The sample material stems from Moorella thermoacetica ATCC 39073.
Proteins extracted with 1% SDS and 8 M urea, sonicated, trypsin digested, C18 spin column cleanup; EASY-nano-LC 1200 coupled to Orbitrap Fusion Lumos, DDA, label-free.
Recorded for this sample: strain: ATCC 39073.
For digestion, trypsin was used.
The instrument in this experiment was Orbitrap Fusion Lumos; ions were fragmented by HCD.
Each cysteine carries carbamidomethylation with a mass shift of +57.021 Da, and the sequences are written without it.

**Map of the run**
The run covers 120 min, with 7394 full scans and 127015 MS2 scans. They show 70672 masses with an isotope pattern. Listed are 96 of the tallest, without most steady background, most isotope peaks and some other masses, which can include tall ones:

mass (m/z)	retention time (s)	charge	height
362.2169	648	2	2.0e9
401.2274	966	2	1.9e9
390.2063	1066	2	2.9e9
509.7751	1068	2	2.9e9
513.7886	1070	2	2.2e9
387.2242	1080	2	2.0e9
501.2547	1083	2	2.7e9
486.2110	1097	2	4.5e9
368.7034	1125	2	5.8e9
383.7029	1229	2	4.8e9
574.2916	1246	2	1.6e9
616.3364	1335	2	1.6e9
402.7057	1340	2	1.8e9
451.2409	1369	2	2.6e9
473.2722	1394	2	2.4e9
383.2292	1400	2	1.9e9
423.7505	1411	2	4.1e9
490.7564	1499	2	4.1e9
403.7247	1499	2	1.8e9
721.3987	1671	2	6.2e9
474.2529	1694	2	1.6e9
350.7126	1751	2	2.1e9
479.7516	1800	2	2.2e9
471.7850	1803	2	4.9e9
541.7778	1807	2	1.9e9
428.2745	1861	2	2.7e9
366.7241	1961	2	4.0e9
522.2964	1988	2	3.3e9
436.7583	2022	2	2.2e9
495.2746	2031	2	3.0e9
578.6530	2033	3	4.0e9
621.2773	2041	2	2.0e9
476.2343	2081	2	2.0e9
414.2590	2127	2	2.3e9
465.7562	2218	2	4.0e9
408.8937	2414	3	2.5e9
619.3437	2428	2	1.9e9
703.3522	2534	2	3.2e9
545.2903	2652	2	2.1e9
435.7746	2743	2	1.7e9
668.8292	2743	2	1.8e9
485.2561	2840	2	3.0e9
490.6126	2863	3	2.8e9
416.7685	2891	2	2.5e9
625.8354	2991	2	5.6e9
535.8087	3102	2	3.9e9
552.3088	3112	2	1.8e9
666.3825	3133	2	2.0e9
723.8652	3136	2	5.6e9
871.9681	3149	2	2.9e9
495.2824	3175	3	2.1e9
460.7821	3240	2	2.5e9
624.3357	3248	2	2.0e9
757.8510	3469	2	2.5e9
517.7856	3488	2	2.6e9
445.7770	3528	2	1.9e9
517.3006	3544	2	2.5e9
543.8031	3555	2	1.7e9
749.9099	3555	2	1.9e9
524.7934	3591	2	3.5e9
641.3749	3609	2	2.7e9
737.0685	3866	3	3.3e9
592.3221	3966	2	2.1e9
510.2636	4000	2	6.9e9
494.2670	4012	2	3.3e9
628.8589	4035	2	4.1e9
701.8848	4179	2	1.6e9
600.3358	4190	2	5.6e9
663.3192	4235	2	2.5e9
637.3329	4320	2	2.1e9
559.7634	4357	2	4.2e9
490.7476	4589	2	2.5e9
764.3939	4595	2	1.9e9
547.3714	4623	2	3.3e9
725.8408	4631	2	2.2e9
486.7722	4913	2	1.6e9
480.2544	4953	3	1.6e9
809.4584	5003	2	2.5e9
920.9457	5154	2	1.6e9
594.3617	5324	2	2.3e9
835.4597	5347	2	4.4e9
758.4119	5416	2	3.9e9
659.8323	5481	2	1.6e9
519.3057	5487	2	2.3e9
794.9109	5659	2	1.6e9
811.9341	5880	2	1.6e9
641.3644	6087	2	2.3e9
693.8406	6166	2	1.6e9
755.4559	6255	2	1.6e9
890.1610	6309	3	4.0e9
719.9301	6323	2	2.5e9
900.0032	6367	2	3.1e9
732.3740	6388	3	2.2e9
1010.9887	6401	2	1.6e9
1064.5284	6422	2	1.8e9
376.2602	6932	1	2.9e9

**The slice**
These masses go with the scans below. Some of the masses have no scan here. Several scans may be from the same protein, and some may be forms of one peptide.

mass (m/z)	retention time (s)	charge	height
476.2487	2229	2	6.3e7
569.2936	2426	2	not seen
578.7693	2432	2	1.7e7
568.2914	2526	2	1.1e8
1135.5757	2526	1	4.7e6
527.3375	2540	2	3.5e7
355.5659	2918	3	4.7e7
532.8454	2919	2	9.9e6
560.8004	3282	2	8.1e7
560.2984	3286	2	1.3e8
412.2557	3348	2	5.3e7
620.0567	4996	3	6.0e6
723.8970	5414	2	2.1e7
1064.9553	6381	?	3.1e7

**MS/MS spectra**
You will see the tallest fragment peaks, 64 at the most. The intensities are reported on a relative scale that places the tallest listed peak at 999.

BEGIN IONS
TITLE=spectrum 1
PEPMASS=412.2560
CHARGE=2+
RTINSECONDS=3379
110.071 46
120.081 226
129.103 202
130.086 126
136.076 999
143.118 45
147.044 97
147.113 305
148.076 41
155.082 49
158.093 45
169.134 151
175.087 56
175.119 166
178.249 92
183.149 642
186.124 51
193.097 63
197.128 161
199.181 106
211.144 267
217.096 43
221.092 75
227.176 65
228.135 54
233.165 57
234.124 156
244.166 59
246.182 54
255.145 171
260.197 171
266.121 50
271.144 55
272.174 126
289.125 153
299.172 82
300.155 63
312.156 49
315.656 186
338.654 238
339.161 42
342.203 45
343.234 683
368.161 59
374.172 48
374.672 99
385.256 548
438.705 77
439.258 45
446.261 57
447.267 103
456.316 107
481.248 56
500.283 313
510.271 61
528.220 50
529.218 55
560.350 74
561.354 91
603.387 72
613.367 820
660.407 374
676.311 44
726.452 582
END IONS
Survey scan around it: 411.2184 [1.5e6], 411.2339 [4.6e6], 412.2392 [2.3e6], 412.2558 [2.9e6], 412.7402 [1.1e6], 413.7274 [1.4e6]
Candidate sequences:
- PLIDIPR: 0.99
From: Phosphate-specific transport system accessory protein PhoU (Moth_0115, Q2RM85)
Identified fragments: y1 = 175.119; y2 = 272.174; y3 = 385.256; y4 = 500.283; y5 = 613.367; y6 = 726.452; b2 = 211.144; b4 = 439.258; y1-17 = 158.093; y2-17 = 255.145; a2 = 183.149; int. LID = 342.203

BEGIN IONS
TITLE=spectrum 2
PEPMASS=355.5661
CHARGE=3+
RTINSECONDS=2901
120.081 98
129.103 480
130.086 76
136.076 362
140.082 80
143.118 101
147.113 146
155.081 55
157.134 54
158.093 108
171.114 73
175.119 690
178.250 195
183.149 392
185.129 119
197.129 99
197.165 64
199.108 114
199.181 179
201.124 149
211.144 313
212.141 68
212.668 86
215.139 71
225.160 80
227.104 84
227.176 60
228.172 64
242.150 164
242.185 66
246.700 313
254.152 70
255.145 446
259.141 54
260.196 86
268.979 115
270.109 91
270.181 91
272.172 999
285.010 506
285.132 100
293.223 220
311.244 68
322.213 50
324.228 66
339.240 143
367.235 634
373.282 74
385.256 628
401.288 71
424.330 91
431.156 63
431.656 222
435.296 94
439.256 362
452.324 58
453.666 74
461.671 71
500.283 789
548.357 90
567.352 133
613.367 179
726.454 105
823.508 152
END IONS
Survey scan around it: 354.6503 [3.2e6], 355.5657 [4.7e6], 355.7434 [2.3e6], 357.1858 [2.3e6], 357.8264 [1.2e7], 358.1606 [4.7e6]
Against scan 1, the neutral mass is about 241.18 Da heavier. The peaks in common include that scan's y1, y2, y3, y4, y5 and y6. Moved by the same mass: that scan's b2 to 452.324 (b4 here).
Candidate sequences:
- IKPLIDIPR: 0.98
From: Phosphate-specific transport system accessory protein PhoU (Moth_0115, Q2RM85)
Identified fragments: y1 = 175.119; y2 = 272.172; y3 = 385.256; y4 = 500.283; y5 = 613.367; y6 = 726.454; y7 = 823.508; b2 = 242.185; b3 = 339.240; b4 = 452.324; y1-17 = 158.093; y2-17 = 255.145; b2-17 = 225.160; b3-17 = 322.213; b4-17 = 435.296; a3 = 311.244; a4 = 424.330; int. PLI = 324.228; int. PLID = 439.256

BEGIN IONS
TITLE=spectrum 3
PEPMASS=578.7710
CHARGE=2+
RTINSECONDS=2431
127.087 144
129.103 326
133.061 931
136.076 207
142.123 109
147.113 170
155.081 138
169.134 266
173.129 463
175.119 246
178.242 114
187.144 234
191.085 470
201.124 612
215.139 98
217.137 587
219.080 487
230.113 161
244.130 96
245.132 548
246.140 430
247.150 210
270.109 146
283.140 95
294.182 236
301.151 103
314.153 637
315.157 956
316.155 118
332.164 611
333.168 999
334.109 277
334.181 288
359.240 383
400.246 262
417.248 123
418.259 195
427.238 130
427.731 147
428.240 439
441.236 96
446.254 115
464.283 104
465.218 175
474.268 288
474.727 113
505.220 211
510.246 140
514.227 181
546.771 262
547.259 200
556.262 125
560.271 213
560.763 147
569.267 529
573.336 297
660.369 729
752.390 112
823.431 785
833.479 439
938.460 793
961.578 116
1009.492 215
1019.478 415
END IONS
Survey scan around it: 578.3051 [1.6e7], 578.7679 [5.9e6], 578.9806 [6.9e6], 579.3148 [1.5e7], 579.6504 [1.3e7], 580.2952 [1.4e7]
Candidate sequences:
- M[Oxidation]ADYSVDIAR: 0.99
From: Phosphate-specific transport system accessory protein PhoU (Moth_0115, Q2RM85)
Identified fragments: y1 = 175.119; y3 = 359.240; y4 = 474.268; y5 = 573.336; y6 = 660.369; y7 = 823.431; y8 = 938.460; y9 = 1009.492; b2 = 219.080; b3 = 334.109; b2-64 = 155.081; b3-64 = 270.109; a2 = 191.085; p-64^2+ = 546.771; immonium Y = 136.076

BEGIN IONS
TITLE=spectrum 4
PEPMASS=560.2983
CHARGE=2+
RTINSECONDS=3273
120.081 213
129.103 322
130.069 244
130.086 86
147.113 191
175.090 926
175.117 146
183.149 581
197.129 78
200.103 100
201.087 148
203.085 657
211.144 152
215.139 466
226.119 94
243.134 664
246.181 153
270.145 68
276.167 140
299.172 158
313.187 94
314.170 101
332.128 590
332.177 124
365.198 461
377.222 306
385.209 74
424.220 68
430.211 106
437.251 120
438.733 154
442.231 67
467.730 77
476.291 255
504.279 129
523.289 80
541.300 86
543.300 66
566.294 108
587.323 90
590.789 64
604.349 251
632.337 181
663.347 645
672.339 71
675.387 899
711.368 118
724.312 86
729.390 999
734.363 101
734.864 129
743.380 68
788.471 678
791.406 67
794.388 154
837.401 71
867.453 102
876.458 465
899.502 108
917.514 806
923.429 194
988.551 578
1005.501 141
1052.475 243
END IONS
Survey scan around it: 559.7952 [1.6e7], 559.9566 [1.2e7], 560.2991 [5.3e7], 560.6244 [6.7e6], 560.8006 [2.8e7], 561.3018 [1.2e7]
Candidate sequences:
- MAELAQVMVK: 0.99
From: Phosphate-specific transport system accessory protein PhoU (Moth_0115, Q2RM85)
Identified fragments: y1 = 147.113; y2 = 246.181; y3 = 377.222; y4 = 476.291; y5 = 604.349; y6 = 675.387; y7 = 788.471; y8 = 917.514; y9 = 988.551; b2 = 203.085; b3 = 332.128; b7 = 743.380; y1-18 = 129.103; y1-17 = 130.086; y5-17 = 587.323; y8-18 = 899.502; a2 = 175.090; int. AQ = 200.103; int. AE = 201.087; int. AQV = 299.172; int. LAQ = 313.187; int. AEL = 314.170; int. AELA = 385.209; int. AQVM = 430.211; int. ELAQ = 442.231
Looks chimeric with: IEFPQVETR/2 at m/z 559.80, with b2 = 243.134; y2 = 276.167; y4 = 504.279; y5 = 632.337; y6 = 729.390; y7 = 876.458; y8 = 1005.501

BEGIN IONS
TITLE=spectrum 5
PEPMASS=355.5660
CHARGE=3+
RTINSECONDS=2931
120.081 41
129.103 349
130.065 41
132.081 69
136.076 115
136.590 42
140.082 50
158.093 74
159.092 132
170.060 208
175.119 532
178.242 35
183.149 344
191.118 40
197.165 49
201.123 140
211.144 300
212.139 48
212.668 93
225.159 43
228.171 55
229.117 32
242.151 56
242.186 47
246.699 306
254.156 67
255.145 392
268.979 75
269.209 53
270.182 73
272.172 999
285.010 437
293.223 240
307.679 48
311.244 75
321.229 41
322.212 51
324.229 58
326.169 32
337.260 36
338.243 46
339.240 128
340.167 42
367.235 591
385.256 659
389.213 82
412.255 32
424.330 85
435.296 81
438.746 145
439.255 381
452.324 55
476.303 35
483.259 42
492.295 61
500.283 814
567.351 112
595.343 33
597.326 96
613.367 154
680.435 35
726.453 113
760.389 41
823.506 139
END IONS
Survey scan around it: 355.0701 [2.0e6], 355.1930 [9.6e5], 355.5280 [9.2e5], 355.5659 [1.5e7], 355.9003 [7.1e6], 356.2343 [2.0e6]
Same precursor as scan 2. Recurring here: scan 2's b4, y1, y2, y3, y4, y5, y6 and y7.
Candidate sequences:
- IKPLIDIPR: 0.99
From: Phosphate-specific transport system accessory protein PhoU (Moth_0115, Q2RM85)
Identified fragments: y1 = 175.119; y2 = 272.172; y2^2+ = 136.590; y3 = 385.256; y4 = 500.283; y5 = 613.367; y6 = 726.453; y7 = 823.506; y7^2+ = 412.255; y8^2+ = 476.303; b2 = 242.186; b3 = 339.240; b4 = 452.324; b6 = 680.435; y1-17 = 158.093; y2-17 = 255.145; y4-17 = 483.259; b2-17 = 225.159; b3-18 = 321.229; b3-17 = 322.212; b4-17 = 435.296; a3 = 311.244; a4 = 424.330; int. PL-28 = 183.149; int. ID-28 = 201.123; int. PL = 211.144; int. ID = 229.117; int. PLI = 324.229; int. DIP = 326.169; int. PLID = 439.255

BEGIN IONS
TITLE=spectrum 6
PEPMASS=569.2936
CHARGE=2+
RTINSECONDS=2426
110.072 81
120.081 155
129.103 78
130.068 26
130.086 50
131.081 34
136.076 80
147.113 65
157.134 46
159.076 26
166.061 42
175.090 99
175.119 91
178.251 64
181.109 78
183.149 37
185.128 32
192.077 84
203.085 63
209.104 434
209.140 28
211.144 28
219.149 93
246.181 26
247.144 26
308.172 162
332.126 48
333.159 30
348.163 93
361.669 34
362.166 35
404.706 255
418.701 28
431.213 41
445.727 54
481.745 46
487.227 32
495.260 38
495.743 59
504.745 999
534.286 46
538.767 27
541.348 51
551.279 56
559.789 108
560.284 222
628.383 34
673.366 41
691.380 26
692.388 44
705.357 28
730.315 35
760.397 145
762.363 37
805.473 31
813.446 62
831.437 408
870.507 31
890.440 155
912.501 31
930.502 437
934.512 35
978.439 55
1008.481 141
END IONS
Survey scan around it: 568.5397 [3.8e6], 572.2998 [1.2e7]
Candidate sequences:
- MAELAQVM[Oxidation]VK as its M+2 isotope: 0.30
- anything else: 0.70
From: Phosphate-specific transport system accessory protein PhoU (Moth_0115, Q2RM85), if the peptide is right
Identified fragments: y1 = 147.113; y2 = 246.181; y6 = 691.380; b2 = 203.085; b3 = 332.126; y1-18 = 129.103; y1-17 = 130.086; a2 = 175.090; p-17^2+ = 559.789; y6 M+1 = 692.388

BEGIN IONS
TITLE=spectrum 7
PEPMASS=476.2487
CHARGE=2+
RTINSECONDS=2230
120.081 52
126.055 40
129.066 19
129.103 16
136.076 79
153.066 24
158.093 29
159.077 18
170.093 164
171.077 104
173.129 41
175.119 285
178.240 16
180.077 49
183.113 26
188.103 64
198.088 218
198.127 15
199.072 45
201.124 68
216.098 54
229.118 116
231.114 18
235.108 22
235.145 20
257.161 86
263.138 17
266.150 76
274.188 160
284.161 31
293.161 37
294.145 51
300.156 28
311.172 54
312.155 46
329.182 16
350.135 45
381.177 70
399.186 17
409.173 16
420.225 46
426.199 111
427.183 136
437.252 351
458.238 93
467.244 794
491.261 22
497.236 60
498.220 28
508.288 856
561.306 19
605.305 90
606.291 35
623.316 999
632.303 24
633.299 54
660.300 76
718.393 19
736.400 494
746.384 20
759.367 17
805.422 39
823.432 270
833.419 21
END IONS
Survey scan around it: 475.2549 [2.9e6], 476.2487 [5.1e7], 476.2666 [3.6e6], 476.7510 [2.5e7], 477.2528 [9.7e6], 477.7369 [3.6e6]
Candidate sequences:
- QSLDAYVR: 0.99
From: Phosphate-specific transport system accessory protein PhoU (Moth_0115, Q2RM85)
Identified fragments: y1 = 175.119; y2 = 274.188; y3 = 437.252; y4 = 508.288; y5 = 623.316; y6 = 736.400; y7 = 823.432; b2 = 216.098; b3 = 329.182; y1-17 = 158.093; y2-17 = 257.161; y3-17 = 420.225; y4-17 = 491.261; y5-18 = 605.305; y5-17 = 606.291; y6-18 = 718.393; y7-18 = 805.422; b2-18 = 198.088; b2-17 = 199.072; b3-18 = 311.172; b3-17 = 312.155; b4-18 = 426.199; b4-17 = 427.183; b5-18 = 497.236; b5-17 = 498.220; b6-18 = 660.300; b7-18 = 759.367; a2 = 188.103; p-18^2+ = 467.244; int. SL-28 = 173.129; int. SL-18 = 183.113; int. SL = 201.124; int. LD = 229.118; int. AY = 235.108; int. YV-28 = 235.145; int. YV = 263.138; int. LDA = 300.156; int. DAY = 350.135; immonium Y = 136.076

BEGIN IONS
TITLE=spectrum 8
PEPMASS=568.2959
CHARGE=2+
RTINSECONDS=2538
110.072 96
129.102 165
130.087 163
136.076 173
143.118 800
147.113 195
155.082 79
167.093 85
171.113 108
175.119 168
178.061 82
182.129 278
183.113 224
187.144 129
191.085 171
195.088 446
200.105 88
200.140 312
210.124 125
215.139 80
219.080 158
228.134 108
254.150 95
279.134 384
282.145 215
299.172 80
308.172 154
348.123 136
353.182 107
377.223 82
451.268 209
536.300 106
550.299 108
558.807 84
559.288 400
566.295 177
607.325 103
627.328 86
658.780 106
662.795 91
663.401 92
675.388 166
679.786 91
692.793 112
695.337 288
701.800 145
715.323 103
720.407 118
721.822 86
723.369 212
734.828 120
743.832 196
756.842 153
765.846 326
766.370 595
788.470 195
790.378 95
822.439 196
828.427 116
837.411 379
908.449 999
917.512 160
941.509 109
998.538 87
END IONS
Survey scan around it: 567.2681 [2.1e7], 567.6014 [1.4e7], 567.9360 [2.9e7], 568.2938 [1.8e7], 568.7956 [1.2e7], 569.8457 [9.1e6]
Candidate sequences:
- QVAAAEDYLR: 0.90
From: NH(3)-dependent NAD(+) synthetase (Moth_2511, Q2RFJ6)
Identified fragments: y1 = 175.119; y3 = 451.268; y4 = 566.295; y5 = 695.337; y6 = 766.370; y7 = 837.411; y8 = 908.449; b2 = 228.134; b3 = 299.172; b2-18 = 210.124; b3-17 = 282.145; b4-17 = 353.182; a2 = 200.140; p-18^2+ = 559.288; immonium Y = 136.076
Looks chimeric with: M[Oxidation]AELAQVMVK/2 at m/z 568.30, with y1 = 147.113; b2 = 219.080; b3 = 348.123; y3 = 377.223; y6 = 675.388; y7 = 788.470; y8 = 917.512

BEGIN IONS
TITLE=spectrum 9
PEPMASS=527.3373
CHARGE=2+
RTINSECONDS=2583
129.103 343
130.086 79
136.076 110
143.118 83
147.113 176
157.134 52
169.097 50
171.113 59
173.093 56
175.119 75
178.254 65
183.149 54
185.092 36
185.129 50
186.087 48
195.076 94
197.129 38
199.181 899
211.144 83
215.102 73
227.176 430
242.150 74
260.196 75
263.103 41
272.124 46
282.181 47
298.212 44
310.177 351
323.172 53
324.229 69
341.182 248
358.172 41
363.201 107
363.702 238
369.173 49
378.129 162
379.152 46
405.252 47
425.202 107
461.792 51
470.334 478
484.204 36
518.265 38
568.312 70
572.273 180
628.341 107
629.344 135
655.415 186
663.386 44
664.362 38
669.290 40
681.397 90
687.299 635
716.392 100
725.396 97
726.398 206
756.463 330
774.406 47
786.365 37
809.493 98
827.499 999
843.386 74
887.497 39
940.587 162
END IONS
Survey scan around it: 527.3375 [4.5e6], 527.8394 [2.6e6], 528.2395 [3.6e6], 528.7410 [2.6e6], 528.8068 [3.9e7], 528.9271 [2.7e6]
Candidate sequences:
- ILATGQPLIK: 0.99
From: Phosphate-specific transport system accessory protein PhoU (Moth_0115, Q2RM85)
Identified fragments: y1 = 147.113; y2 = 260.196; y4 = 470.334; y6 = 655.415; y7 = 756.463; y8 = 827.499; y9 = 940.587; b2 = 227.176; b3 = 298.212; b7 = 681.397; y1-18 = 129.103; y1-17 = 130.086; y8-18 = 809.493; y8-18^2+ = 405.252; y9-18^2+ = 461.792; b7-18 = 663.386; b7-17 = 664.362; a2 = 199.181; int. LA-28 = 157.134; int. AT = 173.093; int. PL-28 = 183.149; int. LA = 185.129; int. GQ = 186.087; int. PL = 211.144; int. PLI = 324.229; int. ATGQ = 358.172

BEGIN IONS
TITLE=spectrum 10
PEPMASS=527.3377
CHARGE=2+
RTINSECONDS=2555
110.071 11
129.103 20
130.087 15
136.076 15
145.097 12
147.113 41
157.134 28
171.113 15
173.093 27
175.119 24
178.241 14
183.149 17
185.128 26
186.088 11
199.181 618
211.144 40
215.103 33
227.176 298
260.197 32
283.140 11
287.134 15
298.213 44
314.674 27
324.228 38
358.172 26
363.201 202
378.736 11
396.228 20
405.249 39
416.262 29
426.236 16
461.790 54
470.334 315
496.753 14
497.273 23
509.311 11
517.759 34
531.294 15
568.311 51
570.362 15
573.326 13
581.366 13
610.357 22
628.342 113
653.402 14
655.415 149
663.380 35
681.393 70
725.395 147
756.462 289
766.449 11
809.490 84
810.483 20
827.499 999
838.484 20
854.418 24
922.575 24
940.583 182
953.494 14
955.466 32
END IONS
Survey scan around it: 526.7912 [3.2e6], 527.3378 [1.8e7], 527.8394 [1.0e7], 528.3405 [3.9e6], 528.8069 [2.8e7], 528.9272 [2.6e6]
Same precursor as scan 9 and at about the same time. Recurring here: that scan's b7, y1, y2, y4, y6, y7, y8 and y9.
Candidate sequences:
- ILATGQPLIK: 0.99
From: Phosphate-specific transport system accessory protein PhoU (Moth_0115, Q2RM85)
Identified fragments: y1 = 147.113; y2 = 260.197; y4 = 470.334; y6 = 655.415; y7 = 756.462; y7^2+ = 378.736; y8 = 827.499; y9 = 940.583; b2 = 227.176; b3 = 298.213; b7 = 681.393; y1-18 = 129.103; y1-17 = 130.087; y5-17 = 581.366; y8-18 = 809.490; y8-18^2+ = 405.249; y9-18 = 922.575; y9-18^2+ = 461.790; b7-18 = 663.380; a2 = 199.181; a7 = 653.402; int. AT-28 = 145.097; int. LA-28 = 157.134; int. AT = 173.093; int. PL-28 = 183.149; int. LA = 185.128; int. GQ = 186.088; int. PL = 211.144; int. GQP = 283.140; int. TGQ = 287.134; int. PLI = 324.228; int. ATGQ = 358.172; int. GQPL = 396.228

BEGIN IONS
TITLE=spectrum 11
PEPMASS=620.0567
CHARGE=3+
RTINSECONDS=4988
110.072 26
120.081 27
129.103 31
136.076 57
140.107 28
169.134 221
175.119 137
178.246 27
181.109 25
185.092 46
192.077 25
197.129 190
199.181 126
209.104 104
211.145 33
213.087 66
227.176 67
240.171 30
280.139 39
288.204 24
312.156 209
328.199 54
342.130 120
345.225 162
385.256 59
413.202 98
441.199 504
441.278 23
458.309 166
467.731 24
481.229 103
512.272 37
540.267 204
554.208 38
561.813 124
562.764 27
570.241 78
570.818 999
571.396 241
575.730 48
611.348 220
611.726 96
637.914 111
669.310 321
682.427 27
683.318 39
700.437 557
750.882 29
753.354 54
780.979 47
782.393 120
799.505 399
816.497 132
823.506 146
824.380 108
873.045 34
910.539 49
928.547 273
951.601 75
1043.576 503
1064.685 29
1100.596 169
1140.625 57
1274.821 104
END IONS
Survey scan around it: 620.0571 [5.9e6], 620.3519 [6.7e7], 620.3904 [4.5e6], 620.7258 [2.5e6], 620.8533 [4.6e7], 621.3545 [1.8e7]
Compared with scan 2, this peptide measures about 793.47 Da heavier. The peaks in common include scan 2's y1, y3 and y7.
Candidate sequences:
- ILATGQPLIKPLIDIPR: 0.90
From: Phosphate-specific transport system accessory protein PhoU (Moth_0115, Q2RM85)
Identified fragments: y1 = 175.119; y3 = 385.256; y7 = 823.506; y8 = 951.601; y9 = 1064.685; y11 = 1274.821; y11^2+ = 637.914; y14^2+ = 780.979; y15^2+ = 816.497; y16^2+ = 873.045; b2 = 227.176; a2 = 199.181

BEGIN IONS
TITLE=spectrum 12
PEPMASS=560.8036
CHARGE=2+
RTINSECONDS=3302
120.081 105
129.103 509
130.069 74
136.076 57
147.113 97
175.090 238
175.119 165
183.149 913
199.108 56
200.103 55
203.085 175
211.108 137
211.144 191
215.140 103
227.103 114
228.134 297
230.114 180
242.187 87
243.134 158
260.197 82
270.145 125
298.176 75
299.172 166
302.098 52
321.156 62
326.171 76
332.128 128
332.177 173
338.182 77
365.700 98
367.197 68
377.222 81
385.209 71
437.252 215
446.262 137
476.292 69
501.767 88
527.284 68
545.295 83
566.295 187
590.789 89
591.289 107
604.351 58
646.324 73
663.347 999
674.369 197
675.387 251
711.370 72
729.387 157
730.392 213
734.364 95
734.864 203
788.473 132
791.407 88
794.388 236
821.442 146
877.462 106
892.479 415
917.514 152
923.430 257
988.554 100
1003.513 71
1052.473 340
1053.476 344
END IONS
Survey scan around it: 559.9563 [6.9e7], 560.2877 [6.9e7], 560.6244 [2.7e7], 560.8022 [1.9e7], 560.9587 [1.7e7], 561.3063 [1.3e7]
Candidate sequences:
- MAELAQVMVK as its M+1 isotope: 0.90
From: Phosphate-specific transport system accessory protein PhoU (Moth_0115, Q2RM85)
Identified fragments: y1 = 147.113; y3 = 377.222; y4 = 476.292; y5 = 604.351; y6 = 675.387; y7 = 788.473; y8 = 917.514; y9 = 988.554; b2 = 203.085; b3 = 332.128; y1-18 = 129.103; a2 = 175.090

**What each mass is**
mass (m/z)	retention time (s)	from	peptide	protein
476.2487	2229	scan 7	QSLDAYVR	Phosphate-specific transport system accessory protein PhoU (Q2RM85)
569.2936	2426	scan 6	MAELAQVM[Oxidation]VK as its M+2 isotope (only a guess)	Phosphate-specific transport system accessory protein PhoU (Q2RM85), if the peptide is right
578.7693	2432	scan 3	M[Oxidation]ADYSVDIAR	Phosphate-specific transport system accessory protein PhoU (Q2RM85)
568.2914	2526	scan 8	QVAAAEDYLR	NH(3)-dependent NAD(+) synthetase (Q2RFJ6)
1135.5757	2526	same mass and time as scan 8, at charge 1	QVAAAEDYLR	NH(3)-dependent NAD(+) synthetase (Q2RFJ6)
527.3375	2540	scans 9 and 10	ILATGQPLIK	Phosphate-specific transport system accessory protein PhoU (Q2RM85)
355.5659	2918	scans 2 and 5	IKPLIDIPR	Phosphate-specific transport system accessory protein PhoU (Q2RM85)
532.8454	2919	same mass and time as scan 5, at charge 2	IKPLIDIPR	Phosphate-specific transport system accessory protein PhoU (Q2RM85)
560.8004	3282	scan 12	MAELAQVMVK as its M+1 isotope	Phosphate-specific transport system accessory protein PhoU (Q2RM85)
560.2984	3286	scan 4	MAELAQVMVK	Phosphate-specific transport system accessory protein PhoU (Q2RM85)
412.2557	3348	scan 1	PLIDIPR	Phosphate-specific transport system accessory protein PhoU (Q2RM85)
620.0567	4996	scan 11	ILATGQPLIKPLIDIPR	Phosphate-specific transport system accessory protein PhoU (Q2RM85)
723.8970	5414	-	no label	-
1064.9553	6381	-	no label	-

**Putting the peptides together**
- Scans 1, 2, 3, 4, 5, 7, 9, 10, 11 and 12: 7 peptides of Phosphate-specific transport system accessory protein PhoU (Moth_0115, Q2RM85). These scans cover residues 108-117 and 122-156 of its 234 residues. Scan 6 may belong here too.